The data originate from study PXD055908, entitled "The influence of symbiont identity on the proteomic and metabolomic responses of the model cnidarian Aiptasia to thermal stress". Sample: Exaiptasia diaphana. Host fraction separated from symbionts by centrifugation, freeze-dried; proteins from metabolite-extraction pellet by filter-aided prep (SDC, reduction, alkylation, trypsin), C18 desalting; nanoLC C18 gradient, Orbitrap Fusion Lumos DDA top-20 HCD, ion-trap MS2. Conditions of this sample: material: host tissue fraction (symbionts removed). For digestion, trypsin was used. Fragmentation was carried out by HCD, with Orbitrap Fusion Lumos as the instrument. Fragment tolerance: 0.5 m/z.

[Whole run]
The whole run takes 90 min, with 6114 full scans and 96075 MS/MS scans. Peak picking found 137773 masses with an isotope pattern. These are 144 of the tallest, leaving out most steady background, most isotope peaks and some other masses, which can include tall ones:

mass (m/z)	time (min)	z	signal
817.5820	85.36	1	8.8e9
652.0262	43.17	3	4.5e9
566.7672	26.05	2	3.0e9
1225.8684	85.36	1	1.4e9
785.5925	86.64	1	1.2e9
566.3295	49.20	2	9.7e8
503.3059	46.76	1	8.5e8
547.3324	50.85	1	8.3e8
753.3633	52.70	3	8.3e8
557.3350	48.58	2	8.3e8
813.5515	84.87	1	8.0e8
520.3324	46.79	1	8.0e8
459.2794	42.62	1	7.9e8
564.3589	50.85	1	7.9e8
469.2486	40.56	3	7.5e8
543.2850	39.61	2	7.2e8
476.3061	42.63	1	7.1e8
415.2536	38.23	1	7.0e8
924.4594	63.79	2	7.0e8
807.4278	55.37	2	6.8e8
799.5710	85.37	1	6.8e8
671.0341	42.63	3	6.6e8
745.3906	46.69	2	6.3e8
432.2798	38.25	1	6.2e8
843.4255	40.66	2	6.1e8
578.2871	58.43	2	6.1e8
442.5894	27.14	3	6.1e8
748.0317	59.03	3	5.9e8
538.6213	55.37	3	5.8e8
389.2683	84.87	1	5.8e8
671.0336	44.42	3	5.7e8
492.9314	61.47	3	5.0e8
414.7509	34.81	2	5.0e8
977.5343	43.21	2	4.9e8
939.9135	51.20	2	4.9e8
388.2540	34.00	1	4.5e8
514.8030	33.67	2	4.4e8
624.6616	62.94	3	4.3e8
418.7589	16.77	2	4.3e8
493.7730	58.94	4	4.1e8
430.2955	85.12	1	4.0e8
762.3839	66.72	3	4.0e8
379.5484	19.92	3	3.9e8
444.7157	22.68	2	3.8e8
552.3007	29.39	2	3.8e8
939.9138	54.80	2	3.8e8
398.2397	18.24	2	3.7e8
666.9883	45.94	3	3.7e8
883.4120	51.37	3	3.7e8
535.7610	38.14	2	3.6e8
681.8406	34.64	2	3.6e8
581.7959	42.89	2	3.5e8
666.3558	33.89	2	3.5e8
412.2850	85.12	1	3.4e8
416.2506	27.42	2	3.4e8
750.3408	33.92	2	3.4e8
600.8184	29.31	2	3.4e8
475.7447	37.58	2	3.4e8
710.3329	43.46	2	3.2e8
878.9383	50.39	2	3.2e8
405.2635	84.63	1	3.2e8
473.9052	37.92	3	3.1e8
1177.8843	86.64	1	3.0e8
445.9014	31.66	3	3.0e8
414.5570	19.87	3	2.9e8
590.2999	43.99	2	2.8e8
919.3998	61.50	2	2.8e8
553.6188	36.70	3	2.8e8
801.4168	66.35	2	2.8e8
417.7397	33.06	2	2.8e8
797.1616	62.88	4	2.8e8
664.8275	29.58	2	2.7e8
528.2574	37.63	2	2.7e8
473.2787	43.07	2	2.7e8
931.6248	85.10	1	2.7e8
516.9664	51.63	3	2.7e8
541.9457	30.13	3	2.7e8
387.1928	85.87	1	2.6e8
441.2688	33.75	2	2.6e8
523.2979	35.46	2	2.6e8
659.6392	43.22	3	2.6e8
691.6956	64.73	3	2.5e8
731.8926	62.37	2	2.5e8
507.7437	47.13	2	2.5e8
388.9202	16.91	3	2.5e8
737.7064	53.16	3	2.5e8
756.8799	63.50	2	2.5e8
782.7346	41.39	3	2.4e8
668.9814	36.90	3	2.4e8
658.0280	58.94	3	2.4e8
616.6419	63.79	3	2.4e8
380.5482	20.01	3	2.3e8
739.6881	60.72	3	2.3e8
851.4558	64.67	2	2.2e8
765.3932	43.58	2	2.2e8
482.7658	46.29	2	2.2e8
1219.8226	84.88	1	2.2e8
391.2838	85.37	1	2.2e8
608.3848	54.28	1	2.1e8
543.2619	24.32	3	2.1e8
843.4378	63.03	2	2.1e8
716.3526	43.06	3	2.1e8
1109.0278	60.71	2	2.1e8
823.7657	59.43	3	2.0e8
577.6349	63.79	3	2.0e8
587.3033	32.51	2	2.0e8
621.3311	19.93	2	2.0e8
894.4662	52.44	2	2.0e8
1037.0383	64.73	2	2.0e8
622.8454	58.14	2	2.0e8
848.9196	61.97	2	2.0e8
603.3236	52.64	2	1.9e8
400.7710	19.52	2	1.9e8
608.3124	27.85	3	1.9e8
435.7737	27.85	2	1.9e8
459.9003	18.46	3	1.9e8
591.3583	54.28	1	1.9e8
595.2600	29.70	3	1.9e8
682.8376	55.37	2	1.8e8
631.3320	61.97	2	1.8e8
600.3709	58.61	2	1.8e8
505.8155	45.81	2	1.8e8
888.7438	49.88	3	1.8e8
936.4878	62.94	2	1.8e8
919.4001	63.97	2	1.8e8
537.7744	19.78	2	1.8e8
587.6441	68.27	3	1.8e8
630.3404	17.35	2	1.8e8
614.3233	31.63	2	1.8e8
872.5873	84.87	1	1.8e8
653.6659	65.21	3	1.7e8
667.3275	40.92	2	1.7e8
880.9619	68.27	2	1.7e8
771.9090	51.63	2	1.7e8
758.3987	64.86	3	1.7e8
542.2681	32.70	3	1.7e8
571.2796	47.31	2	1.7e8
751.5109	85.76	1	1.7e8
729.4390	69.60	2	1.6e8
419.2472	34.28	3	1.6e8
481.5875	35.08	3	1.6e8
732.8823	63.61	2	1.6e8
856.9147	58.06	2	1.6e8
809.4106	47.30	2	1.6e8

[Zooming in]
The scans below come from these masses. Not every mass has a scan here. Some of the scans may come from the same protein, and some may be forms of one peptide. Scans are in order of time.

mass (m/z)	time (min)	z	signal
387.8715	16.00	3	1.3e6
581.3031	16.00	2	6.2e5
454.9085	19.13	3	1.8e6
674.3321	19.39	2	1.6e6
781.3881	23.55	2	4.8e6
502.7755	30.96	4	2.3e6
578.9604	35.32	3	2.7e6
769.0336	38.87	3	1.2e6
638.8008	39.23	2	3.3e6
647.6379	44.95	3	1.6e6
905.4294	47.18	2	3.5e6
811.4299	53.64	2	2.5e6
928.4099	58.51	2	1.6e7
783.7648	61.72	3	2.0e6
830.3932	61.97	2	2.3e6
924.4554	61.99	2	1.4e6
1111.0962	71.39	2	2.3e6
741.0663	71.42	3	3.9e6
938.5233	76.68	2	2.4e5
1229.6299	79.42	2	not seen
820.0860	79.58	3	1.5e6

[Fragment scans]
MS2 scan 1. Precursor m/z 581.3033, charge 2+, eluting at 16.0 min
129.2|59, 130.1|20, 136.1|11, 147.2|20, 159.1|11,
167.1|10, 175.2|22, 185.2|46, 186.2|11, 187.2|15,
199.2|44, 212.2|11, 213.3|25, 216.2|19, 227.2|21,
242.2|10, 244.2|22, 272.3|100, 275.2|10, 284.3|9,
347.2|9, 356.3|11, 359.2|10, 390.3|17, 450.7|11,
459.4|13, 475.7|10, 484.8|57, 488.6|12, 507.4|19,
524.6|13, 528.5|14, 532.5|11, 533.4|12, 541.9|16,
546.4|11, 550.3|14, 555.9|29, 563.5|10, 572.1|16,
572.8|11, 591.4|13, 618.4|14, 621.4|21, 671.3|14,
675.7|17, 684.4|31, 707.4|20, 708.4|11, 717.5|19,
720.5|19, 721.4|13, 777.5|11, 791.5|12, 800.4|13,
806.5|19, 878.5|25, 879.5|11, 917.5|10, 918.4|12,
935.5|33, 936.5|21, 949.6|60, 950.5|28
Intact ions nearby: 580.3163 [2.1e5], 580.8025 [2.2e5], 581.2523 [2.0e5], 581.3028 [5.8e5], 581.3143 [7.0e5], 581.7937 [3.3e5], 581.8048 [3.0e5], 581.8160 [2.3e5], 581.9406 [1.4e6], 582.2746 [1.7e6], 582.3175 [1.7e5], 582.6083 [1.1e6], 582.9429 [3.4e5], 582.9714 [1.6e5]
Candidate sequences:
1. LLEVSDDDKK: 0.99
From: Uncharacterized protein (A0A913Y8E1)
What each peak is:
129.2|59 y1-18, 130.1|20 ?, 136.1|11 ?, 147.2|20 y1, 159.1|11 ?,
167.1|10 ?, 175.2|22 ?, 185.2|46 ?, 186.2|11 ?, 187.2|15 ?,
199.2|44 a2, 212.2|11 ?, 213.3|25 ?, 216.2|19 ?, 227.2|21 b2,
242.2|10 ?, 244.2|22 ?, 272.3|100 ?, 275.2|10 y2, 284.3|9 ?,
347.2|9 ?, 356.3|11 b3, 359.2|10 ?, 390.3|17 y3, 450.7|11 ?,
459.4|13 ?, 475.7|10 ?, 484.8|57 ?, 488.6|12 ?, 507.4|19 ?,
524.6|13 ?, 528.5|14 ?, 532.5|11 ?, 533.4|12 ?, 541.9|16 ?,
546.4|11 ?, 550.3|14 ?, 555.9|29 ?, 563.5|10 ?, 572.1|16 ?,
572.8|11 ?, 591.4|13 ?, 618.4|14 ?, 621.4|21 ?, 671.3|14 ?,
675.7|17 ?, 684.4|31 ?, 707.4|20 y6, 708.4|11 y6 M+1, 717.5|19 ?,
720.5|19 ?, 721.4|13 ?, 777.5|11 ?, 791.5|12 ?, 800.4|13 ?,
806.5|19 y7, 878.5|25 ?, 879.5|11 ?, 917.5|10 y8-18, 918.4|12 y8-17,
935.5|33 y8, 936.5|21 y8 M+1, 949.6|60 ?, 950.5|28 ?

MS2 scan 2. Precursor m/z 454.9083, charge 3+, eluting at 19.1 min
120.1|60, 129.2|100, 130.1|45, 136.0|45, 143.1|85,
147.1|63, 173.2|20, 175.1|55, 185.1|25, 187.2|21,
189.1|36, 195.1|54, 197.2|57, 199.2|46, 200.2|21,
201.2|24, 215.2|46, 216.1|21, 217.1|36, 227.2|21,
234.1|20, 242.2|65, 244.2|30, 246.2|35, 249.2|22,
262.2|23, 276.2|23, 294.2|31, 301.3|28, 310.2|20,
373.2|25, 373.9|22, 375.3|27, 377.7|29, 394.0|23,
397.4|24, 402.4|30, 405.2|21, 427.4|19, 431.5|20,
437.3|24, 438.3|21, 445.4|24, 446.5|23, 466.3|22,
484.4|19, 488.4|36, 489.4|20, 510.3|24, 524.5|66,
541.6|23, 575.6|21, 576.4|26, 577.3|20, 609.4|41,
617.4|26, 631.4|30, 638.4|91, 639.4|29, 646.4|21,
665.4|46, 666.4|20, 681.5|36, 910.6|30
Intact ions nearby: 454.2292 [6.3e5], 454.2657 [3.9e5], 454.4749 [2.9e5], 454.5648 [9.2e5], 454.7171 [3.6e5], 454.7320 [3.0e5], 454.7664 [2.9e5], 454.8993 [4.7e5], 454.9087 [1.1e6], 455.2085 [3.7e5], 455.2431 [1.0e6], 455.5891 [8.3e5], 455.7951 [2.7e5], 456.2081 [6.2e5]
Candidate sequences:
1. SEVHGVHELISR: 0.99
From: Death domain-containing protein (A0A913XEY1)
What each peak is:
120.1|60 ?, 129.2|100 ?, 130.1|45 ?, 136.0|45 ?, 143.1|85 ?,
147.1|63 ?, 173.2|20 ?, 175.1|55 y1, 185.1|25 ?, 187.2|21 ?,
189.1|36 a2, 195.1|54 ?, 197.2|57 ?, 199.2|46 ?, 200.2|21 ?,
201.2|24 ?, 215.2|46 ?, 216.1|21 ?, 217.1|36 b2, 227.2|21 b4(2+),
234.1|20 ?, 242.2|65 ?, 244.2|30 y2-18, 246.2|35 ?, 249.2|22 ?,
262.2|23 y2, 276.2|23 ?, 294.2|31 ?, 301.3|28 ?, 310.2|20 ?,
373.2|25 ?, 373.9|22 b7(2+), 375.3|27 y3, 377.7|29 y6(2+), 394.0|23 ?,
397.4|24 ?, 402.4|30 ?, 405.2|21 ?, 427.4|19 y7(2+), 431.5|20 ?,
437.3|24 ?, 438.3|21 ?, 445.4|24 ?, 446.5|23 ?, 466.3|22 ?,
484.4|19 ?, 488.4|36 y4, 489.4|20 ?, 510.3|24 b5, 524.5|66 y9(2+),
541.6|23 ?, 575.6|21 ?, 576.4|26 ?, 577.3|20 ?, 609.4|41 b6,
617.4|26 y5, 631.4|30 ?, 638.4|91 y11(2+), 639.4|29 ?, 646.4|21 ?,
665.4|46 ?, 666.4|20 ?, 681.5|36 ?, 910.6|30 y8

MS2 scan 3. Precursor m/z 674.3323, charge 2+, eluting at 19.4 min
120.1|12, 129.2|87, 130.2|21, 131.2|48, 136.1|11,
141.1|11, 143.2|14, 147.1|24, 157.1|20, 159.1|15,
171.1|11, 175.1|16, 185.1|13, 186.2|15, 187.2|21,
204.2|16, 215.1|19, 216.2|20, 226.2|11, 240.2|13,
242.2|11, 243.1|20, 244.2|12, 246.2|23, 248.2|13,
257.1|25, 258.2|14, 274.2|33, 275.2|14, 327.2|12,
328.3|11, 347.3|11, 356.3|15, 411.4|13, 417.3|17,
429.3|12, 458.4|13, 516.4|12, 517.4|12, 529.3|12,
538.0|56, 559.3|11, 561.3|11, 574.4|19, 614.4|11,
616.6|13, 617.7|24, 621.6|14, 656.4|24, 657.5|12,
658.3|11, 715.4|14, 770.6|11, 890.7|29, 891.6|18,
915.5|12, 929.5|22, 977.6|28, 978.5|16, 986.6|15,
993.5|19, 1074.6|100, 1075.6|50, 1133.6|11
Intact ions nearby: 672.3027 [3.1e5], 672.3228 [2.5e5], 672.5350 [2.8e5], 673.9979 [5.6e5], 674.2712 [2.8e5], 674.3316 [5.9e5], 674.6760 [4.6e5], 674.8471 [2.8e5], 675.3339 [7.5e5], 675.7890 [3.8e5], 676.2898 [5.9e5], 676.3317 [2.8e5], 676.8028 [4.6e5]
Candidate sequences:
1. LC[Carbamidomethyl]PSGTDTVAAGAK: 0.99
From: Sushi, von Willebrand factor type A, EGF and pentraxin domain-containing protein 1-like (A0A913YVU1)
What each peak is:
120.1|12 ?, 129.2|87 y1-18, 130.2|21 ?, 131.2|48 ?, 136.1|11 ?,
141.1|11 ?, 143.2|14 ?, 147.1|24 y1, 157.1|20 ?, 159.1|15 ?,
171.1|11 ?, 175.1|16 ?, 185.1|13 ?, 186.2|15 ?, 187.2|21 ?,
204.2|16 ?, 215.1|19 ?, 216.2|20 ?, 226.2|11 ?, 240.2|13 ?,
242.2|11 ?, 243.1|20 ?, 244.2|12 ?, 246.2|23 a2, 248.2|13 ?,
257.1|25 ?, 258.2|14 ?, 274.2|33 b2, 275.2|14 ?, 327.2|12 ?,
328.3|11 ?, 347.3|11 ?, 356.3|15 ?, 411.4|13 ?, 417.3|17 y5,
429.3|12 ?, 458.4|13 b4, 516.4|12 y6, 517.4|12 ?, 529.3|12 ?,
538.0|56 y12(2+), 559.3|11 ?, 561.3|11 ?, 574.4|19 ?, 614.4|11 ?,
616.6|13 ?, 617.7|24 ?, 621.6|14 ?, 656.4|24 ?, 657.5|12 ?,
658.3|11 ?, 715.4|14 y8-17, 770.6|11 ?, 890.7|29 ?, 891.6|18 ?,
915.5|12 ?, 929.5|22 ?, 977.6|28 y11, 978.5|16 y11 M+1, 986.6|15 ?,
993.5|19 ?, 1074.6|100 y12, 1075.6|50 y12 M+1, 1133.6|11 ?

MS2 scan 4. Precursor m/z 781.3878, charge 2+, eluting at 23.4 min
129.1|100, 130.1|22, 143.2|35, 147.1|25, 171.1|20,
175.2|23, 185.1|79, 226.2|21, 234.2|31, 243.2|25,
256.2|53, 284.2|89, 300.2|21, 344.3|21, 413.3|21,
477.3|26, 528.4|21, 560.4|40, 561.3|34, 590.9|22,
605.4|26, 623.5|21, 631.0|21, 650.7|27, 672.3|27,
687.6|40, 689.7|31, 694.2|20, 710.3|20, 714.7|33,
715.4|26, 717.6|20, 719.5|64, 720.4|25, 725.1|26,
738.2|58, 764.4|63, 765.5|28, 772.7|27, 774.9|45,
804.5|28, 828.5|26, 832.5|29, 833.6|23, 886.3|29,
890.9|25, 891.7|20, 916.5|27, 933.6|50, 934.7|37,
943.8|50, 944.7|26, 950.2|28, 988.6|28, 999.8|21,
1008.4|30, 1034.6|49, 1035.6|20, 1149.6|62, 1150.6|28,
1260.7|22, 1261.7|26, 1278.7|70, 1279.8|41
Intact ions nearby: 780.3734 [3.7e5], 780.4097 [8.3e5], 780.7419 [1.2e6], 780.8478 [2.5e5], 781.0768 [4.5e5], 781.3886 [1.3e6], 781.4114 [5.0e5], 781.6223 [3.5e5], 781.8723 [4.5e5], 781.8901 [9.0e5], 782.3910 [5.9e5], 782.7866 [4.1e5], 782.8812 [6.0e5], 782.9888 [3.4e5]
Candidate sequences:
1. [Acetyl]-AAVEDTTINKNESK: 0.99
From: Uncharacterized protein (A0A913Y8E1)
What each peak is:
129.1|100 y1-18, 130.1|22 ?, 143.2|35 ?, 147.1|25 y1, 171.1|20 ?,
175.2|23 ?, 185.1|79 b2, 226.2|21 ?, 234.2|31 y2, 243.2|25 ?,
256.2|53 a3, 284.2|89 b3, 300.2|21 ?, 344.3|21 ?, 413.3|21 b4,
477.3|26 y4, 528.4|21 b5, 560.4|40 ?, 561.3|34 ?, 590.9|22 ?,
605.4|26 y5, 623.5|21 ?, 631.0|21 y11-18(2+), 650.7|27 ?, 672.3|27 ?,
687.6|40 ?, 689.7|31 y12(2+), 694.2|20 ?, 710.3|20 ?, 714.7|33 ?,
715.4|26 ?, 717.6|20 ?, 719.5|64 y6, 720.4|25 y6 M+1, 725.1|26 y13(2+),
738.2|58 ?, 764.4|63 ?, 765.5|28 ?, 772.7|27 prec-18(2+), 774.9|45 ?,
804.5|28 ?, 828.5|26 ?, 832.5|29 y7, 833.6|23 ?, 886.3|29 ?,
890.9|25 ?, 891.7|20 ?, 916.5|27 ?, 933.6|50 y8, 934.7|37 y8 M+1,
943.8|50 ?, 944.7|26 ?, 950.2|28 ?, 988.6|28 ?, 999.8|21 ?,
1008.4|30 ?, 1034.6|49 y9, 1035.6|20 y9 M+1, 1149.6|62 y10, 1150.6|28 y10 M+1,
1260.7|22 y11-18, 1261.7|26 y11-17, 1278.7|70 y11, 1279.8|41 y11 M+1

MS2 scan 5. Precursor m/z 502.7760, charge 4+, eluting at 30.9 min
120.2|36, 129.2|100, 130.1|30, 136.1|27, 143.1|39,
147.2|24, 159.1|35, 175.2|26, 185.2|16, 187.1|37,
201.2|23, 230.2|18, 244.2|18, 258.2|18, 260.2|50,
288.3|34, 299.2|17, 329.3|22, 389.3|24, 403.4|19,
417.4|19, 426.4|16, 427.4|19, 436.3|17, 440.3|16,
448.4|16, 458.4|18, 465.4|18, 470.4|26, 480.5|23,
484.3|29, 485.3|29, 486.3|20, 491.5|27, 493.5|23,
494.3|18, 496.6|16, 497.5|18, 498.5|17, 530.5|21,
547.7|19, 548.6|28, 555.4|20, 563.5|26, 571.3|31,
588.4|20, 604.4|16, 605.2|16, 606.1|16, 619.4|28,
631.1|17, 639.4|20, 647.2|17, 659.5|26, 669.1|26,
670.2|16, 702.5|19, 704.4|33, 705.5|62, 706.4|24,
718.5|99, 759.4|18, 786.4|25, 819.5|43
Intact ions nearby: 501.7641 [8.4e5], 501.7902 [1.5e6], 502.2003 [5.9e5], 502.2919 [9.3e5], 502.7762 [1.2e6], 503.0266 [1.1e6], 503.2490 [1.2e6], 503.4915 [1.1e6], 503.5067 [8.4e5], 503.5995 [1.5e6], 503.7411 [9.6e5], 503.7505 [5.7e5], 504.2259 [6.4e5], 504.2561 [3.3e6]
Candidate sequences:
1. TKEEALEILKGHEQNIR: 0.99
From: Peptidyl-prolyl cis-trans isomerase (A0A913Y6X7)
What each peak is:
120.2|36 ?, 129.2|100 ?, 130.1|30 ?, 136.1|27 ?, 143.1|39 ?,
147.2|24 ?, 159.1|35 ?, 175.2|26 y1, 185.2|16 ?, 187.1|37 ?,
201.2|23 ?, 230.2|18 b2, 244.2|18 ?, 258.2|18 ?, 260.2|50 ?,
288.3|34 y2, 299.2|17 ?, 329.3|22 ?, 389.3|24 ?, 403.4|19 ?,
417.4|19 ?, 426.4|16 ?, 427.4|19 ?, 436.3|17 ?, 440.3|16 ?,
448.4|16 ?, 458.4|18 ?, 465.4|18 ?, 470.4|26 ?, 480.5|23 ?,
484.3|29 ?, 485.3|29 ?, 486.3|20 ?, 491.5|27 y8(2+), 493.5|23 ?,
494.3|18 ?, 496.6|16 ?, 497.5|18 ?, 498.5|17 ?, 530.5|21 y4,
547.7|19 ?, 548.6|28 ?, 555.4|20 ?, 563.5|26 ?, 571.3|31 ?,
588.4|20 ?, 604.4|16 y10(2+), 605.2|16 ?, 606.1|16 ?, 619.4|28 ?,
631.1|17 ?, 639.4|20 ?, 647.2|17 ?, 659.5|26 y5, 669.1|26 y11(2+),
670.2|16 ?, 702.5|19 ?, 704.4|33 ?, 705.5|62 ?, 706.4|24 ?,
718.5|99 ?, 759.4|18 ?, 786.4|25 ?, 819.5|43 ?

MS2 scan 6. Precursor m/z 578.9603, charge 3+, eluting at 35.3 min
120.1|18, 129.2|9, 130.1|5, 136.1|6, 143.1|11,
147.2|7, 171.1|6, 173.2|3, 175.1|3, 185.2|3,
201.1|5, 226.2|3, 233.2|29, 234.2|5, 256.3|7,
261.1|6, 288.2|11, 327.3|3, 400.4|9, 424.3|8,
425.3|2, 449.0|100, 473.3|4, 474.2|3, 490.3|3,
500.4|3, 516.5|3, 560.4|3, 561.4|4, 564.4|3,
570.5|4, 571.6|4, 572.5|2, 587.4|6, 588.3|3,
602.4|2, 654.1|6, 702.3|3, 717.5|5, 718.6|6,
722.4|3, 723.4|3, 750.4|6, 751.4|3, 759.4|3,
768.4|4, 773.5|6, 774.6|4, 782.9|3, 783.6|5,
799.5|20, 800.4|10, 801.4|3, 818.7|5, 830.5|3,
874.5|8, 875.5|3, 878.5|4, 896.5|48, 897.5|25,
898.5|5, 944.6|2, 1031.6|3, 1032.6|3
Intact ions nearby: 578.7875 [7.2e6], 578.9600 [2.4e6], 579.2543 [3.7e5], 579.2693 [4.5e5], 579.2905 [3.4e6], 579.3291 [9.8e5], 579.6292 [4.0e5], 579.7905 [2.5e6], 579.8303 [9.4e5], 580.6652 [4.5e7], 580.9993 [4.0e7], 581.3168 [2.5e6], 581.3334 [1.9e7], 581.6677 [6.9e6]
Candidate sequences:
1. VAEEFQSNIDKADLR: 0.99
From: glutamate carboxypeptidase II (A0A913XDC6)
What each peak is:
120.1|18 immonium F, 129.2|9 ?, 130.1|5 ?, 136.1|6 ?, 143.1|11 a2,
147.2|7 ?, 171.1|6 b2, 173.2|3 ?, 175.1|3 y1, 185.2|3 ?,
201.1|5 ?, 226.2|3 ?, 233.2|29 ?, 234.2|5 ?, 256.3|7 ?,
261.1|6 ?, 288.2|11 y2, 327.3|3 ?, 400.4|9 ?, 424.3|8 ?,
425.3|2 ?, 449.0|100 ?, 473.3|4 ?, 474.2|3 ?, 490.3|3 ?,
500.4|3 ?, 516.5|3 ?, 560.4|3 ?, 561.4|4 ?, 564.4|3 ?,
570.5|4 ?, 571.6|4 ?, 572.5|2 ?, 587.4|6 ?, 588.3|3 ?,
602.4|2 y5, 654.1|6 ?, 702.3|3 ?, 717.5|5 y6, 718.6|6 ?,
722.4|3 ?, 723.4|3 ?, 750.4|6 ?, 751.4|3 ?, 759.4|3 ?,
768.4|4 ?, 773.5|6 ?, 774.6|4 ?, 782.9|3 y13(2+), 783.6|5 ?,
799.5|20 ?, 800.4|10 ?, 801.4|3 ?, 818.7|5 ?, 830.5|3 y7,
874.5|8 ?, 875.5|3 ?, 878.5|4 ?, 896.5|48 ?, 897.5|25 ?,
898.5|5 ?, 944.6|2 y8, 1031.6|3 y9, 1032.6|3 y9 M+1

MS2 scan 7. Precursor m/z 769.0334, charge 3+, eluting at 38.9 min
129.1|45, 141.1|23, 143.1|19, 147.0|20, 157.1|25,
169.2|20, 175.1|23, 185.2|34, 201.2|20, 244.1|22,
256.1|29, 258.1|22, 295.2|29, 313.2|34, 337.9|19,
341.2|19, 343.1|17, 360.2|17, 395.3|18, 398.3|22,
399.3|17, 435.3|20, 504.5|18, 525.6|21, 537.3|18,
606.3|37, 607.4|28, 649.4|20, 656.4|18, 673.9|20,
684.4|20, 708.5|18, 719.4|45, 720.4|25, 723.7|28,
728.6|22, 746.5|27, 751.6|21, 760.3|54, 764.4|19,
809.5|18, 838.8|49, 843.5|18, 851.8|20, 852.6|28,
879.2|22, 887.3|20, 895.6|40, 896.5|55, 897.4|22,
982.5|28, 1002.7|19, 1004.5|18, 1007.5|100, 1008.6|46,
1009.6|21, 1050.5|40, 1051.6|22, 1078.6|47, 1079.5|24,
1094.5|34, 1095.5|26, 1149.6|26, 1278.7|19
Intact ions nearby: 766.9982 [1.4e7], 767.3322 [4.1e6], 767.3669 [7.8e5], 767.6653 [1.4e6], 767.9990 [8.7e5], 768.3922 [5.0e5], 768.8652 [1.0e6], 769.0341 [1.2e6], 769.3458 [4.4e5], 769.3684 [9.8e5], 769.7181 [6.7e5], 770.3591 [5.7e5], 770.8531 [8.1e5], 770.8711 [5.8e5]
Candidate sequences:
1. APSITC[Carbamidomethyl]PSNVEVGNDDGKAFAR: 0.99
From: Sushi, von Willebrand factor type A, EGF and pentraxin domain-containing protein 1-like (A0A913YVU1)
What each peak is:
129.1|45 ?, 141.1|23 a2, 143.1|19 ?, 147.0|20 ?, 157.1|25 y1-18,
169.2|20 b2, 175.1|23 y1, 185.2|34 b4(2+), 201.2|20 ?, 244.1|22 ?,
256.1|29 b3, 258.1|22 ?, 295.2|29 ?, 313.2|34 ?, 337.9|19 ?,
341.2|19 a4, 343.1|17 ?, 360.2|17 ?, 395.3|18 ?, 398.3|22 ?,
399.3|17 ?, 435.3|20 ?, 504.5|18 ?, 525.6|21 ?, 537.3|18 ?,
606.3|37 ?, 607.4|28 ?, 649.4|20 y6, 656.4|18 ?, 673.9|20 ?,
684.4|20 ?, 708.5|18 ?, 719.4|45 ?, 720.4|25 ?, 723.7|28 ?,
728.6|22 ?, 746.5|27 y14(2+) or y7-18, 751.6|21 ?, 760.3|54 ?, 764.4|19 y7,
809.5|18 ?, 838.8|49 y16(2+), 843.5|18 ?, 851.8|20 ?, 852.6|28 ?,
879.2|22 y8, 887.3|20 ?, 895.6|40 ?, 896.5|55 ?, 897.4|22 ?,
982.5|28 ?, 1002.7|19 ?, 1004.5|18 ?, 1007.5|100 ?, 1008.6|46 ?,
1009.6|21 ?, 1050.5|40 y10, 1051.6|22 y10 M+1, 1078.6|47 ?, 1079.5|24 ?,
1094.5|34 ?, 1095.5|26 ?, 1149.6|26 y11, 1278.7|19 y12

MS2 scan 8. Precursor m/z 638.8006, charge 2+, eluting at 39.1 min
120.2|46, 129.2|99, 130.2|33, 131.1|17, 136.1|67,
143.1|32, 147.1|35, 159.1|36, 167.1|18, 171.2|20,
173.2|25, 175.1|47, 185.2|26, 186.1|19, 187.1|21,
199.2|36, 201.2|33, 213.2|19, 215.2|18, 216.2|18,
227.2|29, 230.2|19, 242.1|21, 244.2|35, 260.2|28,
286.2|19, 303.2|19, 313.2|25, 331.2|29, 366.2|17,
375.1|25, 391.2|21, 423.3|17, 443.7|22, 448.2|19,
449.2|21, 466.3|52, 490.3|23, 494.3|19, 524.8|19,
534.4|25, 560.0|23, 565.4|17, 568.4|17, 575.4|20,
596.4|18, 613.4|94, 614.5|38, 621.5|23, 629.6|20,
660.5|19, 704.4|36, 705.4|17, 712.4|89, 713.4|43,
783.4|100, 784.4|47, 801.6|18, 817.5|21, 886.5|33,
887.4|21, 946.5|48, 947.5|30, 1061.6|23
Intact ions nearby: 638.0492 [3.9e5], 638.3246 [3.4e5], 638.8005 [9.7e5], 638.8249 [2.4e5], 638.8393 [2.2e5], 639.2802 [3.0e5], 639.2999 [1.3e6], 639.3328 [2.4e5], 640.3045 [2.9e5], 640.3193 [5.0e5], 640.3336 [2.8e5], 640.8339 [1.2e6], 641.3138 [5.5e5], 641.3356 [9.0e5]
Candidate sequences:
1. AGSDYAVFYQR: 0.99
From: glutamate carboxypeptidase II (A0A913XDC6)
What each peak is:
120.2|46 immonium F, 129.2|99 b2, 130.2|33 ?, 131.1|17 ?, 136.1|67 immonium Y,
143.1|32 ?, 147.1|35 ?, 159.1|36 ?, 167.1|18 ?, 171.2|20 ?,
173.2|25 ?, 175.1|47 y1, 185.2|26 ?, 186.1|19 ?, 187.1|21 ?,
199.2|36 ?, 201.2|33 ?, 213.2|19 ?, 215.2|18 ?, 216.2|18 b3,
227.2|29 ?, 230.2|19 ?, 242.1|21 ?, 244.2|35 ?, 260.2|28 ?,
286.2|19 y2-17, 303.2|19 y2, 313.2|25 b4-18, 331.2|29 b4, 366.2|17 ?,
375.1|25 ?, 391.2|21 ?, 423.3|17 ?, 443.7|22 ?, 448.2|19 y3-18,
449.2|21 ?, 466.3|52 y3, 490.3|23 ?, 494.3|19 b5, 524.8|19 ?,
534.4|25 ?, 560.0|23 ?, 565.4|17 ?, 568.4|17 ?, 575.4|20 ?,
596.4|18 ?, 613.4|94 y4, 614.5|38 y4 M+1, 621.5|23 ?, 629.6|20 ?,
660.5|19 ?, 704.4|36 ?, 705.4|17 ?, 712.4|89 y5, 713.4|43 y5 M+1,
783.4|100 y6, 784.4|47 y6 M+1, 801.6|18 ?, 817.5|21 ?, 886.5|33 ?,
887.4|21 ?, 946.5|48 y7, 947.5|30 y7 M+1, 1061.6|23 y8

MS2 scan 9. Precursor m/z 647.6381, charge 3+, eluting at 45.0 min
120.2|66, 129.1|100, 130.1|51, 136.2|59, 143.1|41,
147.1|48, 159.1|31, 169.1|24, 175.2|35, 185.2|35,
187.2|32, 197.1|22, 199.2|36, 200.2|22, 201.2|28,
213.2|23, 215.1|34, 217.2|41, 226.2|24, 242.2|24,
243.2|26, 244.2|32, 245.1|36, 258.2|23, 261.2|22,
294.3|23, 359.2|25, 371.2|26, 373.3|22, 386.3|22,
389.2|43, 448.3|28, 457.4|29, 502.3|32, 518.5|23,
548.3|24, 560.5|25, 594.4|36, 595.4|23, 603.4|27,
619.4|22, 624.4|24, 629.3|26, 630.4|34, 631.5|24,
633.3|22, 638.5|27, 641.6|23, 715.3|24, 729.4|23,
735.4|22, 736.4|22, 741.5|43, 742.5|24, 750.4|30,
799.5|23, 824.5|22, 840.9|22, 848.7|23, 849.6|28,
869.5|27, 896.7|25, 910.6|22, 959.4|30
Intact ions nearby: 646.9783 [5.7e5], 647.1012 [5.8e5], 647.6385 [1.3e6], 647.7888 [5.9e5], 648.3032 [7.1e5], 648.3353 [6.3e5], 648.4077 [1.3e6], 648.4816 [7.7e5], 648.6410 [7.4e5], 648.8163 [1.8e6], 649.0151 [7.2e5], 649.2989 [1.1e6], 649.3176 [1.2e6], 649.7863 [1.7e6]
Candidate sequences:
1. DENLKDEDLQFHYFK: 0.99
From: EF-hand domain-containing protein (A0A913WVY0)
What each peak is:
120.2|66 immonium F, 129.1|100 y1-18, 130.1|51 ?, 136.2|59 immonium Y, 143.1|41 ?,
147.1|48 y1, 159.1|31 ?, 169.1|24 ?, 175.2|35 ?, 185.2|35 ?,
187.2|32 ?, 197.1|22 ?, 199.2|36 ?, 200.2|22 ?, 201.2|28 ?,
213.2|23 ?, 215.1|34 ?, 217.2|41 a2, 226.2|24 ?, 242.2|24 ?,
243.2|26 ?, 244.2|32 ?, 245.1|36 b2, 258.2|23 ?, 261.2|22 ?,
294.3|23 y2, 359.2|25 b3, 371.2|26 y5(2+), 373.3|22 ?, 386.3|22 ?,
389.2|43 ?, 448.3|28 ?, 457.4|29 y3, 502.3|32 ?, 518.5|23 ?,
548.3|24 ?, 560.5|25 ?, 594.4|36 y4, 595.4|23 ?, 603.4|27 ?,
619.4|22 ?, 624.4|24 ?, 629.3|26 ?, 630.4|34 ?, 631.5|24 ?,
633.3|22 ?, 638.5|27 ?, 641.6|23 ?, 715.3|24 b6, 729.4|23 ?,
735.4|22 y11(2+), 736.4|22 ?, 741.5|43 y5, 742.5|24 y5 M+1, 750.4|30 ?,
799.5|23 ?, 824.5|22 b13(2+), 840.9|22 ?, 848.7|23 ?, 849.6|28 ?,
869.5|27 y6, 896.7|25 ?, 910.6|22 ?, 959.4|30 b8

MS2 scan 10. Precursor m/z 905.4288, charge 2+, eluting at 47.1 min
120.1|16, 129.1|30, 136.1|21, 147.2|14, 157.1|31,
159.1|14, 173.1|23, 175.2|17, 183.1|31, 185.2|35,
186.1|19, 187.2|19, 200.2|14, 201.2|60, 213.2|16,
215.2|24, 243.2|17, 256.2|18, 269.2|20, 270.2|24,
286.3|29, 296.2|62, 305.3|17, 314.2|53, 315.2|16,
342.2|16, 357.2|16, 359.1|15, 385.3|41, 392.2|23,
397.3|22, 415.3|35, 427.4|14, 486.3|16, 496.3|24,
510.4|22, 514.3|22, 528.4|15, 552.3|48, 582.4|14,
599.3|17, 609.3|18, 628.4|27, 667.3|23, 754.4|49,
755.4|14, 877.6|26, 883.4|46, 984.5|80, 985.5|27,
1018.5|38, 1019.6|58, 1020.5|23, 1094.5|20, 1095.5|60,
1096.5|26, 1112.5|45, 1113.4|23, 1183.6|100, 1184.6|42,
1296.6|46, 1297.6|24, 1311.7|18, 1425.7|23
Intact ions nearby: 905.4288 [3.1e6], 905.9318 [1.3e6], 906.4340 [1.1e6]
Candidate sequences:
1. VTLAELAQTESDC[Carbamidomethyl]SSAK: 0.99
From: Peptidyl-prolyl cis-trans isomerase (A0A913Y6X7)
What each peak is:
120.1|16 ?, 129.1|30 y1-18, 136.1|21 ?, 147.2|14 y1, 157.1|31 ?,
159.1|14 ?, 173.1|23 a2, 175.2|17 ?, 183.1|31 b2-18, 185.2|35 ?,
186.1|19 ?, 187.2|19 ?, 200.2|14 y2-18, 201.2|60 b2, 213.2|16 ?,
215.2|24 ?, 243.2|17 ?, 256.2|18 ?, 269.2|20 ?, 270.2|24 ?,
286.3|29 a3, 296.2|62 b3-18, 305.3|17 y3, 314.2|53 b3, 315.2|16 ?,
342.2|16 ?, 357.2|16 a4, 359.1|15 ?, 385.3|41 b4, 392.2|23 y4,
397.3|22 ?, 415.3|35 ?, 427.4|14 ?, 486.3|16 a5, 496.3|24 b5-18,
510.4|22 ?, 514.3|22 b5, 528.4|15 ?, 552.3|48 y5, 582.4|14 ?,
599.3|17 ?, 609.3|18 b6-18, 628.4|27 ?, 667.3|23 y6, 754.4|49 y7,
755.4|14 y7 M+1, 877.6|26 ?, 883.4|46 y8, 984.5|80 y9, 985.5|27 y9 M+1,
1018.5|38 ?, 1019.6|58 ?, 1020.5|23 ?, 1094.5|20 y10-18, 1095.5|60 y10-17,
1096.5|26 y10-17 M+1, 1112.5|45 y10, 1113.4|23 y10 M+1, 1183.6|100 y11, 1184.6|42 y11 M+1,
1296.6|46 y12, 1297.6|24 y12 M+1, 1311.7|18 ?, 1425.7|23 y13

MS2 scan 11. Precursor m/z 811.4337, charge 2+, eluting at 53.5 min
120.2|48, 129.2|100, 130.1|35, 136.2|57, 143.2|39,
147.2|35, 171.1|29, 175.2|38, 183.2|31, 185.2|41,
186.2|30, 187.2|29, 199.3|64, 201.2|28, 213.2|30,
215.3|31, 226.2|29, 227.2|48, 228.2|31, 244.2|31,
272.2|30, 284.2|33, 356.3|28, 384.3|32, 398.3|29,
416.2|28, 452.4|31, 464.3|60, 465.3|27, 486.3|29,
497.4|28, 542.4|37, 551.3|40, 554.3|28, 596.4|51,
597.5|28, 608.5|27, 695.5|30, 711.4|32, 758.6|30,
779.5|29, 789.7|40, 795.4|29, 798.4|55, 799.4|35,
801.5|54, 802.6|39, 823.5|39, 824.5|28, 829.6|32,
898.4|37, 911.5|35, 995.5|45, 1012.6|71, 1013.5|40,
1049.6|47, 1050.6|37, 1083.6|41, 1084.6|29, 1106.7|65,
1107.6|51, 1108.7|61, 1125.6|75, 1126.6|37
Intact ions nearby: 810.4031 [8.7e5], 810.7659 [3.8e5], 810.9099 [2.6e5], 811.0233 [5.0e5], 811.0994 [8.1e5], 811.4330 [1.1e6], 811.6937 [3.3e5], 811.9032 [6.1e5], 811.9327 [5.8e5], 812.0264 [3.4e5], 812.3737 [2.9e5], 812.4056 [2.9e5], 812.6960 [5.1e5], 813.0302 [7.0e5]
Candidate sequences:
1. ILGNVLTISC[Carbamidomethyl]SPGYK: 0.99
From: Sushi, von Willebrand factor type A, EGF and pentraxin domain-containing protein 1-like (A0A913YGI9)
What each peak is:
120.2|48 ?, 129.2|100 y1-18, 130.1|35 ?, 136.2|57 immonium Y, 143.2|39 ?,
147.2|35 y1, 171.1|29 ?, 175.2|38 ?, 183.2|31 ?, 185.2|41 ?,
186.2|30 ?, 187.2|29 ?, 199.3|64 a2, 201.2|28 ?, 213.2|30 ?,
215.3|31 ?, 226.2|29 ?, 227.2|48 b2, 228.2|31 ?, 244.2|31 ?,
272.2|30 ?, 284.2|33 b3, 356.3|28 ?, 384.3|32 ?, 398.3|29 b4,
416.2|28 ?, 452.4|31 ?, 464.3|60 y4, 465.3|27 ?, 486.3|29 ?,
497.4|28 b5, 542.4|37 ?, 551.3|40 y5, 554.3|28 ?, 596.4|51 ?,
597.5|28 ?, 608.5|27 ?, 695.5|30 ?, 711.4|32 y6 or b7, 758.6|30 ?,
779.5|29 ?, 789.7|40 ?, 795.4|29 ?, 798.4|55 y7, 799.4|35 y7 M+1,
801.5|54 ?, 802.6|39 ?, 823.5|39 ?, 824.5|28 ?, 829.6|32 ?,
898.4|37 ?, 911.5|35 y8, 995.5|45 ?, 1012.6|71 y9, 1013.5|40 y9 M+1,
1049.6|47 ?, 1050.6|37 ?, 1083.6|41 ?, 1084.6|29 ?, 1106.7|65 ?,
1107.6|51 ?, 1108.7|61 ?, 1125.6|75 y10, 1126.6|37 y10 M+1

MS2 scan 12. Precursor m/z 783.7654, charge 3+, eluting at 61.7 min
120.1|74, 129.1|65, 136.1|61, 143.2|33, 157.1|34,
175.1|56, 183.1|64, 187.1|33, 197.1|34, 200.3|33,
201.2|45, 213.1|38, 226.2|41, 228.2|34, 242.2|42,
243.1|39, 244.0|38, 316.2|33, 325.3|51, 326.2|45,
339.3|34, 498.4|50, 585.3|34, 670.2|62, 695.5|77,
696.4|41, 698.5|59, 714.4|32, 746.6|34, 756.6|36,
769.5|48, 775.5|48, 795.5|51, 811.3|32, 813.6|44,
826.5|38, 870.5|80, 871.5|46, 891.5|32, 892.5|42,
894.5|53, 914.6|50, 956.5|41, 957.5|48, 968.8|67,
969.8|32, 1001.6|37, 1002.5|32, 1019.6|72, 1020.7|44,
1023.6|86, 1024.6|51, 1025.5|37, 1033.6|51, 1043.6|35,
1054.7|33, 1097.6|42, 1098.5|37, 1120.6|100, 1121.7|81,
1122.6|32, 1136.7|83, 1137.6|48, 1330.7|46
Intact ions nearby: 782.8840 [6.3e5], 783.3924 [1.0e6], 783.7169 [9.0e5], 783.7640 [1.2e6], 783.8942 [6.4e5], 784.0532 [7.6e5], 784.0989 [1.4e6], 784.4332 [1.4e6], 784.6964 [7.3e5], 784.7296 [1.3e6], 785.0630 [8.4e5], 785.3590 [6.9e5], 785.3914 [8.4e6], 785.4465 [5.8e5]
Candidate sequences:
1. KDLPQIPVQPISYGDAEPLLR: 0.99
From: glutamate carboxypeptidase II (A0A913XDC6)
What each peak is:
120.1|74 ?, 129.1|65 ?, 136.1|61 immonium Y, 143.2|33 ?, 157.1|34 y1-18,
175.1|56 y1, 183.1|64 ?, 187.1|33 ?, 197.1|34 ?, 200.3|33 ?,
201.2|45 ?, 213.1|38 ?, 226.2|41 b2-18, 228.2|34 ?, 242.2|42 ?,
243.1|39 ?, 244.0|38 ?, 316.2|33 ?, 325.3|51 ?, 326.2|45 ?,
339.3|34 ?, 498.4|50 y4, 585.3|34 ?, 670.2|62 ?, 695.5|77 b6,
696.4|41 b6 M+1, 698.5|59 y6, 714.4|32 ?, 746.6|34 ?, 756.6|36 ?,
769.5|48 ?, 775.5|48 ?, 795.5|51 ?, 811.3|32 ?, 813.6|44 y7,
826.5|38 b15(2+), 870.5|80 y8, 871.5|46 y8 M+1, 891.5|32 b8, 892.5|42 ?,
894.5|53 ?, 914.6|50 ?, 956.5|41 ?, 957.5|48 ?, 968.8|67 ?,
969.8|32 ?, 1001.6|37 b9-18, 1002.5|32 ?, 1019.6|72 b9, 1020.7|44 b9 M+1,
1023.6|86 ?, 1024.6|51 ?, 1025.5|37 ?, 1033.6|51 y9, 1043.6|35 ?,
1054.7|33 ?, 1097.6|42 ?, 1098.5|37 ?, 1120.6|100 y10, 1121.7|81 y10 M+1,
1122.6|32 ?, 1136.7|83 ?, 1137.6|48 ?, 1330.7|46 y12

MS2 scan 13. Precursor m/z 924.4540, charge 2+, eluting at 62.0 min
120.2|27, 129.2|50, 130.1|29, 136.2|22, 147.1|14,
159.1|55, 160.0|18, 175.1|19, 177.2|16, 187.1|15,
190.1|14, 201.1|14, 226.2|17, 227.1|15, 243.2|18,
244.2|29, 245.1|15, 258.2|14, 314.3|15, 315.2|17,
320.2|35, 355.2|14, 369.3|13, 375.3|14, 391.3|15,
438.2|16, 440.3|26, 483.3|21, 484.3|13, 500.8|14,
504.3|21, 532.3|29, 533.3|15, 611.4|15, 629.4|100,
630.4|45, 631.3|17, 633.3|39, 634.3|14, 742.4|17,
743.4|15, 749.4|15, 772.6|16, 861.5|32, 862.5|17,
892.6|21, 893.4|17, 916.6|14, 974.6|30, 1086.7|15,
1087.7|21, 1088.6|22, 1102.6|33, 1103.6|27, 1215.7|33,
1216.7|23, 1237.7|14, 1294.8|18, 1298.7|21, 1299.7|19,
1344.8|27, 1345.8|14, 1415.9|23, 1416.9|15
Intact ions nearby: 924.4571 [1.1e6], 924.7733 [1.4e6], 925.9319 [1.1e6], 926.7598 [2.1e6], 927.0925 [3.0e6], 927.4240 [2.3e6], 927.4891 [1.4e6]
Candidate sequences:
1. [Acetyl]-M[Oxidation]DKAEIQILDEELSR: 0.99
From: Death domain-containing protein (A0A913XEY1)
What each peak is:
120.2|27 ?, 129.2|50 ?, 130.1|29 ?, 136.2|22 ?, 147.1|14 ?,
159.1|55 ?, 160.0|18 ?, 175.1|19 y1, 177.2|16 ?, 187.1|15 ?,
190.1|14 b1, 201.1|14 ?, 226.2|17 ?, 227.1|15 ?, 243.2|18 ?,
244.2|29 y2-18, 245.1|15 ?, 258.2|14 ?, 314.3|15 ?, 315.2|17 ?,
320.2|35 ?, 355.2|14 ?, 369.3|13 ?, 375.3|14 y3, 391.3|15 ?,
438.2|16 ?, 440.3|26 ?, 483.3|21 ?, 484.3|13 ?, 500.8|14 ?,
504.3|21 b4 or y4, 532.3|29 ?, 533.3|15 ?, 611.4|15 ?, 629.4|100 ?,
630.4|45 ?, 631.3|17 ?, 633.3|39 y5 or b5, 634.3|14 ?, 742.4|17 ?,
743.4|15 ?, 749.4|15 ?, 772.6|16 y13(2+), 861.5|32 y7, 862.5|17 y7 M+1,
892.6|21 ?, 893.4|17 ?, 916.6|14 ?, 974.6|30 y8, 1086.7|15 ?,
1087.7|21 ?, 1088.6|22 ?, 1102.6|33 y9, 1103.6|27 y9 M+1, 1215.7|33 y10,
1216.7|23 y10 M+1, 1237.7|14 ?, 1294.8|18 ?, 1298.7|21 ?, 1299.7|19 ?,
1344.8|27 y11, 1345.8|14 y11 M+1, 1415.9|23 y12, 1416.9|15 y12 M+1

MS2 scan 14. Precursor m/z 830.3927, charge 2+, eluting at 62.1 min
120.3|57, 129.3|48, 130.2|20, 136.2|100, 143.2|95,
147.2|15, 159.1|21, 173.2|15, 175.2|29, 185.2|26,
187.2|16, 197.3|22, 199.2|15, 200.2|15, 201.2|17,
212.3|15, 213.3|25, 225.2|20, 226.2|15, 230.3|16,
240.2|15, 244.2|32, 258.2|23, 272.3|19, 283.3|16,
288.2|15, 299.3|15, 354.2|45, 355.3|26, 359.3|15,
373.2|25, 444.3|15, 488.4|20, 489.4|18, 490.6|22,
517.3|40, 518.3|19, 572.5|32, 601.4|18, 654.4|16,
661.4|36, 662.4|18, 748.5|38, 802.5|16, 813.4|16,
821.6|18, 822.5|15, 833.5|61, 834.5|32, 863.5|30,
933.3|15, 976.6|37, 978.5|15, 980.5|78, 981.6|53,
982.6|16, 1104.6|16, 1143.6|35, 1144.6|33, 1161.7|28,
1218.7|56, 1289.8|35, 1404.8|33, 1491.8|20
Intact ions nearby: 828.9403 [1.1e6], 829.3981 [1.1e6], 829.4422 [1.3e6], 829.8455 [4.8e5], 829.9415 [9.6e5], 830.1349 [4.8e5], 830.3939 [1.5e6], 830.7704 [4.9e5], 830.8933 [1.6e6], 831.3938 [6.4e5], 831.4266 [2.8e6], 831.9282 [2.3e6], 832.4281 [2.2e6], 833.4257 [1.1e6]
Candidate sequences:
1. [Gln->pyro-Glu]-QIEYYFGDKNFPR: 0.99
From: Uncharacterized protein (A0A913Y8E1)
What each peak is:
120.3|57 immonium F, 129.3|48 ?, 130.2|20 ?, 136.2|100 immonium Y, 143.2|95 ?,
147.2|15 ?, 159.1|21 ?, 173.2|15 ?, 175.2|29 y1, 185.2|26 ?,
187.2|16 ?, 197.3|22 a2, 199.2|15 ?, 200.2|15 ?, 201.2|17 ?,
212.3|15 ?, 213.3|25 ?, 225.2|20 b2, 226.2|15 ?, 230.3|16 ?,
240.2|15 ?, 244.2|32 ?, 258.2|23 ?, 272.3|19 y2, 283.3|16 ?,
288.2|15 ?, 299.3|15 ?, 354.2|45 b3, 355.3|26 ?, 359.3|15 ?,
373.2|25 ?, 444.3|15 ?, 488.4|20 ?, 489.4|18 ?, 490.6|22 ?,
517.3|40 b4, 518.3|19 ?, 572.5|32 y9(2+), 601.4|18 ?, 654.4|16 ?,
661.4|36 y5, 662.4|18 ?, 748.5|38 ?, 802.5|16 ?, 813.4|16 ?,
821.6|18 prec-18(2+), 822.5|15 ?, 833.5|61 y7, 834.5|32 y7 M+1, 863.5|30 ?,
933.3|15 ?, 976.6|37 ?, 978.5|15 ?, 980.5|78 y8, 981.6|53 y8 M+1,
982.6|16 ?, 1104.6|16 ?, 1143.6|35 y9, 1144.6|33 ?, 1161.7|28 ?,
1218.7|56 ?, 1289.8|35 ?, 1404.8|33 ?, 1491.8|20 ?

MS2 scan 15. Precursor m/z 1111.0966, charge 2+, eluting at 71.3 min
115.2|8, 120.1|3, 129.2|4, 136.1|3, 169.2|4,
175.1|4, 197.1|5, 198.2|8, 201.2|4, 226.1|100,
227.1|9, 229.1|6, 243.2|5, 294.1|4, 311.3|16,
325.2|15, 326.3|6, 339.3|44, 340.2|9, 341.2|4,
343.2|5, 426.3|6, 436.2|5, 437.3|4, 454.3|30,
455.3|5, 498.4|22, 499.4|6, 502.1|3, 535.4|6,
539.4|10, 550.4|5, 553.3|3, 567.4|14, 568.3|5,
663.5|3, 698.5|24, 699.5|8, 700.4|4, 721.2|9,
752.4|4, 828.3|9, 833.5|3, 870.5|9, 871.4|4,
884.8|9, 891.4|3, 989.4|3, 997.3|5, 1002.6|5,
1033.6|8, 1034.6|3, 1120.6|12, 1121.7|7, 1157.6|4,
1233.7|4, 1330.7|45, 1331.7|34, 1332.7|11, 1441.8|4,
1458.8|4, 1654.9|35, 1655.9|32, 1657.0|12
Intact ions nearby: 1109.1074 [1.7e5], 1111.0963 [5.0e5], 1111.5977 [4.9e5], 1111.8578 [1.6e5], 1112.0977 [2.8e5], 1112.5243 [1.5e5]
Relative to scan 12, the neutral mass is about 128.10 Da lighter. Recurring here: scan 12's y1, y4, y6, y8, y9, y10 and y12. Shifted by that mass: that scan's b6 to 567.4 (b5 here), b9 to 891.4 (b8 here).
Candidate sequences:
1. DLPQIPVQPISYGDAEPLLR: 0.99
From: glutamate carboxypeptidase II (A0A913XDC6)
What each peak is:
115.2|8 ?, 120.1|3 ?, 129.2|4 ?, 136.1|3 immonium Y, 169.2|4 ?,
175.1|4 y1, 197.1|5 ?, 198.2|8 ?, 201.2|4 a2, 226.1|100 ?,
227.1|9 ?, 229.1|6 b2, 243.2|5 ?, 294.1|4 ?, 311.3|16 ?,
325.2|15 ?, 326.3|6 b3, 339.3|44 ?, 340.2|9 ?, 341.2|4 ?,
343.2|5 ?, 426.3|6 a4, 436.2|5 b4-18, 437.3|4 ?, 454.3|30 b4,
455.3|5 b4 M+1, 498.4|22 y4, 499.4|6 y4 M+1, 502.1|3 ?, 535.4|6 ?,
539.4|10 a5, 550.4|5 b5-17, 553.3|3 ?, 567.4|14 b5, 568.3|5 b5 M+1,
663.5|3 ?, 698.5|24 y6, 699.5|8 y6 M+1, 700.4|4 ?, 721.2|9 y13-18(2+),
752.4|4 ?, 828.3|9 y15(2+), 833.5|3 ?, 870.5|9 y8, 871.4|4 y8 M+1,
884.8|9 y16(2+), 891.4|3 b8, 989.4|3 ?, 997.3|5 ?, 1002.6|5 ?,
1033.6|8 y9, 1034.6|3 y9 M+1, 1120.6|12 y10, 1121.7|7 y10 M+1, 1157.6|4 ?,
1233.7|4 y11, 1330.7|45 y12, 1331.7|34 y12 M+1, 1332.7|11 ?, 1441.8|4 y13-17,
1458.8|4 y13, 1654.9|35 y15, 1655.9|32 y15 M+1, 1657.0|12 ?

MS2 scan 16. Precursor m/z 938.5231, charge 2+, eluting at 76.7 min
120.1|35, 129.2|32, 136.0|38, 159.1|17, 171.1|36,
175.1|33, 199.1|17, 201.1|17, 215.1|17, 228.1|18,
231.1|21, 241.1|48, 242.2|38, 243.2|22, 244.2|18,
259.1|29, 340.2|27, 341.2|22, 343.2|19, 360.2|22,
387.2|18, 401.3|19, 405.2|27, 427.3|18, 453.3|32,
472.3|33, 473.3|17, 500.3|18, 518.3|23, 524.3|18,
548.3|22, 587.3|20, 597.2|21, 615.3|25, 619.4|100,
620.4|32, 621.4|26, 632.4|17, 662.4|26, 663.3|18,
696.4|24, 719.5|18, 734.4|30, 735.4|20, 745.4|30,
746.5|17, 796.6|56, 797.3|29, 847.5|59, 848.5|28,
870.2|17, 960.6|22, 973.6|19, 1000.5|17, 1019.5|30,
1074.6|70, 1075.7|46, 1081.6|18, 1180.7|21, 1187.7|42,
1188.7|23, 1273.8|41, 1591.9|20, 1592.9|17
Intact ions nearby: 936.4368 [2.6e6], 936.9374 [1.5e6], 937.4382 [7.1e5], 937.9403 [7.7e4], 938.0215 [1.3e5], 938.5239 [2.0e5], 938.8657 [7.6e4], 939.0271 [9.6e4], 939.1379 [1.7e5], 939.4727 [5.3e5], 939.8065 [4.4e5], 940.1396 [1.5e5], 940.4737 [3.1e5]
Candidate sequences:
1. VAIPGSYINILDFPSIR selected as M+1: 0.99
From: Fucosyltransferase (A0A913XZ16)
What each peak is:
120.1|35 immonium F, 129.2|32 ?, 136.0|38 immonium Y, 159.1|17 ?, 171.1|36 b2,
175.1|33 y1, 199.1|17 ?, 201.1|17 ?, 215.1|17 ?, 228.1|18 ?,
231.1|21 ?, 241.1|48 ?, 242.2|38 ?, 243.2|22 ?, 244.2|18 ?,
259.1|29 ?, 340.2|27 ?, 341.2|22 ?, 343.2|19 ?, 360.2|22 ?,
387.2|18 ?, 401.3|19 ?, 405.2|27 ?, 427.3|18 ?, 453.3|32 ?,
472.3|33 y4, 473.3|17 ?, 500.3|18 ?, 518.3|23 ?, 524.3|18 ?,
548.3|22 ?, 587.3|20 ?, 597.2|21 ?, 615.3|25 ?, 619.4|100 y5,
620.4|32 y5 M+1, 621.4|26 ?, 632.4|17 ?, 662.4|26 ?, 663.3|18 ?,
696.4|24 ?, 719.5|18 y12(2+), 734.4|30 y6, 735.4|20 ?, 745.4|30 ?,
746.5|17 ?, 796.6|56 y14(2+), 797.3|29 ?, 847.5|59 y7, 848.5|28 y7 M+1,
870.2|17 ?, 960.6|22 y8, 973.6|19 ?, 1000.5|17 ?, 1019.5|30 ?,
1074.6|70 y9, 1075.7|46 y9 M+1, 1081.6|18 ?, 1180.7|21 ?, 1187.7|42 y10,
1188.7|23 y10 M+1, 1273.8|41 ?, 1591.9|20 y14, 1592.9|17 y14 M+1

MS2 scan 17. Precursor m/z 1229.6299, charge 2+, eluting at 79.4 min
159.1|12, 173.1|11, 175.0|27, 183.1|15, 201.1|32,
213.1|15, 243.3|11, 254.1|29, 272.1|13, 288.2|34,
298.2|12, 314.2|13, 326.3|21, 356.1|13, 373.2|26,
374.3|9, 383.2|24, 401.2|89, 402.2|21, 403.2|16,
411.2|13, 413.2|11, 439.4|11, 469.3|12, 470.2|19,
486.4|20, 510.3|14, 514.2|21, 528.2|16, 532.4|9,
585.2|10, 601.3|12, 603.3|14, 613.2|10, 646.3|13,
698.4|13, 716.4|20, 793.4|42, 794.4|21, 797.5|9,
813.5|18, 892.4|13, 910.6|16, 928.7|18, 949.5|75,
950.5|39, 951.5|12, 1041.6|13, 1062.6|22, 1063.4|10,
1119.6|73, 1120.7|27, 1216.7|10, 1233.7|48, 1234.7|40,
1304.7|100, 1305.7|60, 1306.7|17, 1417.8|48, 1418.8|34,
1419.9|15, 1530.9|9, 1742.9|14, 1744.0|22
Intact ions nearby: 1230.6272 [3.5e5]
Candidate sequences:
1. LSAEISDPDIIANGIGVFNELDR: 0.99
From: Death domain-containing protein (A0A913XEY1)
What each peak is:
159.1|12 ?, 173.1|11 a2, 175.0|27 y1, 183.1|15 b2-18, 201.1|32 b2,
213.1|15 ?, 243.3|11 ?, 254.1|29 b3-18, 272.1|13 b3, 288.2|34 ?,
298.2|12 ?, 314.2|13 ?, 326.3|21 ?, 356.1|13 ?, 373.2|26 a4,
374.3|9 ?, 383.2|24 b4-18, 401.2|89 b4, 402.2|21 b4 M+1, 403.2|16 y3,
411.2|13 ?, 413.2|11 ?, 439.4|11 ?, 469.3|12 ?, 470.2|19 ?,
486.4|20 a5, 510.3|14 ?, 514.2|21 b5 or y4-18, 528.2|16 ?, 532.4|9 y4,
585.2|10 ?, 601.3|12 b6, 603.3|14 ?, 613.2|10 ?, 646.3|13 y5,
698.4|13 b7-18, 716.4|20 b7, 793.4|42 y6, 794.4|21 y6 M+1, 797.5|9 ?,
813.5|18 b8, 892.4|13 y7, 910.6|16 ?, 928.7|18 ?, 949.5|75 y8,
950.5|39 y8 M+1, 951.5|12 ?, 1041.6|13 b10, 1062.6|22 y9, 1063.4|10 y9 M+1,
1119.6|73 y10, 1120.7|27 y10 M+1, 1216.7|10 y11-17, 1233.7|48 y11, 1234.7|40 y11 M+1,
1304.7|100 y12, 1305.7|60 y12 M+1, 1306.7|17 ?, 1417.8|48 y13, 1418.8|34 y13 M+1,
1419.9|15 ?, 1530.9|9 y14, 1742.9|14 y16, 1744.0|22 ?

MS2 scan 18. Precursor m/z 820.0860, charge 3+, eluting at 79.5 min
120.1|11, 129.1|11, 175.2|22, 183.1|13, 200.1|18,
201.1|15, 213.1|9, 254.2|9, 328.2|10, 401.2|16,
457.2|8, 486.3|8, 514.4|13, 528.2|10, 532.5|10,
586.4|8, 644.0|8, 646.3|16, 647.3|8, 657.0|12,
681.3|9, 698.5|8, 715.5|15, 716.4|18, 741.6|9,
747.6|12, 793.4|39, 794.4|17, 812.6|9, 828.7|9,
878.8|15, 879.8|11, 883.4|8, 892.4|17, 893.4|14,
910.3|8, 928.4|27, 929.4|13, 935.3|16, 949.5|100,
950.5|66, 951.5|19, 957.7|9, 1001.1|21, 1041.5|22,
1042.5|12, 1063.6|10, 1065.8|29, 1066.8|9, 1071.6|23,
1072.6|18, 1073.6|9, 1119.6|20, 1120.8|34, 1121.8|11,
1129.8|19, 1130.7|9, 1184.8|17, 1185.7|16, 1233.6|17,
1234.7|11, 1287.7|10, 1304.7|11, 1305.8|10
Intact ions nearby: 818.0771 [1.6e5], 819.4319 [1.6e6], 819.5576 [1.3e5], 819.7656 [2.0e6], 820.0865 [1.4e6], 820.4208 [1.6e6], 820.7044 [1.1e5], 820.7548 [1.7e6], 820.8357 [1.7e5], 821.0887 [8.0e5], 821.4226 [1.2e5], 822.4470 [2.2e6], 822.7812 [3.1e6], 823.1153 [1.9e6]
Same neutral mass as scan 17, at another charge and at about the same time. Shared peaks include scan 17's y1, y5, y6, y7, y8, y10, y11 and y12.
Candidate sequences:
1. LSAEISDPDIIANGIGVFNELDR: 0.99
From: Death domain-containing protein (A0A913XEY1)
What each peak is:
120.1|11 immonium F, 129.1|11 ?, 175.2|22 y1, 183.1|13 b2-18, 200.1|18 ?,
201.1|15 ?, 213.1|9 ?, 254.2|9 b3-18, 328.2|10 ?, 401.2|16 b4,
457.2|8 ?, 486.3|8 a5, 514.4|13 b5 or y4-18, 528.2|10 ?, 532.5|10 ?,
586.4|8 ?, 644.0|8 y12-18(2+), 646.3|16 y5, 647.3|8 y5 M+1, 657.0|12 ?,
681.3|9 ?, 698.5|8 ?, 715.5|15 ?, 716.4|18 b7, 741.6|9 ?,
747.6|12 ?, 793.4|39 y6, 794.4|17 y6 M+1, 812.6|9 ?, 828.7|9 ?,
878.8|15 ?, 879.8|11 ?, 883.4|8 ?, 892.4|17 y7, 893.4|14 ?,
910.3|8 b9-18, 928.4|27 b9, 929.4|13 ?, 935.3|16 ?, 949.5|100 y8,
950.5|66 y8 M+1, 951.5|19 ?, 957.7|9 ?, 1001.1|21 ?, 1041.5|22 b10,
1042.5|12 b10 M+1, 1063.6|10 ?, 1065.8|29 ?, 1066.8|9 ?, 1071.6|23 ?,
1072.6|18 ?, 1073.6|9 ?, 1119.6|20 y10, 1120.8|34 y21-18(2+), 1121.8|11 ?,
1129.8|19 y21(2+), 1130.7|9 ?, 1184.8|17 ?, 1185.7|16 ?, 1233.6|17 y11,
1234.7|11 y11 M+1, 1287.7|10 y12-17, 1304.7|11 y12, 1305.8|10 y12 M+1

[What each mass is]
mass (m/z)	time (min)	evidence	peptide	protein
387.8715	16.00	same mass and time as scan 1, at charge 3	LLEVSDDDKK	Uncharacterized protein (A0A913Y8E1)
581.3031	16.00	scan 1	LLEVSDDDKK	Uncharacterized protein (A0A913Y8E1)
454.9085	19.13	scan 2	SEVHGVHELISR	Death domain-containing protein (A0A913XEY1)
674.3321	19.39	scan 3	LC[Carbamidomethyl]PSGTDTVAAGAK	Sushi, von Willebrand factor type A, EGF and pentraxin domain-containing protein 1-like (A0A913YVU1)
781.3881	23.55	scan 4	[Acetyl]-AAVEDTTINKNESK	Uncharacterized protein (A0A913Y8E1)
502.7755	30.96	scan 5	TKEEALEILKGHEQNIR	Peptidyl-prolyl cis-trans isomerase (A0A913Y6X7)
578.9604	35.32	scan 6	VAEEFQSNIDKADLR	glutamate carboxypeptidase II (A0A913XDC6)
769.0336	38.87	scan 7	APSITC[Carbamidomethyl]PSNVEVGNDDGKAFAR	Sushi, von Willebrand factor type A, EGF and pentraxin domain-containing protein 1-like (A0A913YVU1)
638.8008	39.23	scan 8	AGSDYAVFYQR	glutamate carboxypeptidase II (A0A913XDC6)
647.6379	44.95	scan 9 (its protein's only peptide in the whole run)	DENLKDEDLQFHYFK	EF-hand domain-containing protein (A0A913WVY0) (rests on one peptide)
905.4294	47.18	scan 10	VTLAELAQTESDC[Carbamidomethyl]SSAK	Peptidyl-prolyl cis-trans isomerase (A0A913Y6X7)
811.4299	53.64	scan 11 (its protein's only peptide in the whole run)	ILGNVLTISC[Carbamidomethyl]SPGYK	Sushi, von Willebrand factor type A, EGF and pentraxin domain-containing protein 1-like (A0A913YGI9) (rests on one peptide)
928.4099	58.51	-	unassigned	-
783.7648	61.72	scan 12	KDLPQIPVQPISYGDAEPLLR	glutamate carboxypeptidase II (A0A913XDC6)
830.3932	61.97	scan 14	[Gln->pyro-Glu]-QIEYYFGDKNFPR	Uncharacterized protein (A0A913Y8E1)
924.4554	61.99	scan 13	[Acetyl]-M[Oxidation]DKAEIQILDEELSR	Death domain-containing protein (A0A913XEY1)
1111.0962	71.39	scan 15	DLPQIPVQPISYGDAEPLLR	glutamate carboxypeptidase II (A0A913XDC6)
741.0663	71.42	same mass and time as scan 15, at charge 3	DLPQIPVQPISYGDAEPLLR	glutamate carboxypeptidase II (A0A913XDC6)
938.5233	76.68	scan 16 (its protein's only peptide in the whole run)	VAIPGSYINILDFPSIR selected as M+1	Fucosyltransferase (A0A913XZ16) (rests on one peptide)
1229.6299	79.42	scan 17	LSAEISDPDIIANGIGVFNELDR	Death domain-containing protein (A0A913XEY1)
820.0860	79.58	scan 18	LSAEISDPDIIANGIGVFNELDR	Death domain-containing protein (A0A913XEY1)

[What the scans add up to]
- Scans 1, 4 and 14: 3 peptides of Uncharacterized protein (A0A913Y8E1). These scans cover residues 2-15, 29-41 and 88-97 of its 231 residues.
- Scans 2, 13, 17 and 18: 3 peptides of Death domain-containing protein (A0A913XEY1). These scans cover residues 1-38 and 49-60 of its 649 residues.
- Scans 3 and 7: 2 peptides of Sushi, von Willebrand factor type A, EGF and pentraxin domain-containing protein 1-like (A0A913YVU1). These scans cover residues 478-499 and 928-941 of its 1217 residues.
- Scans 5 and 10: 2 peptides of Peptidyl-prolyl cis-trans isomerase (A0A913Y6X7). These scans cover residues 65-81 and 85-101 of its 147 residues.
- Scans 6, 8, 12 and 15: 4 peptides of glutamate carboxypeptidase II (A0A913XDC6). These scans cover residues 286-306, 515-525 and 634-648 of its 738 residues.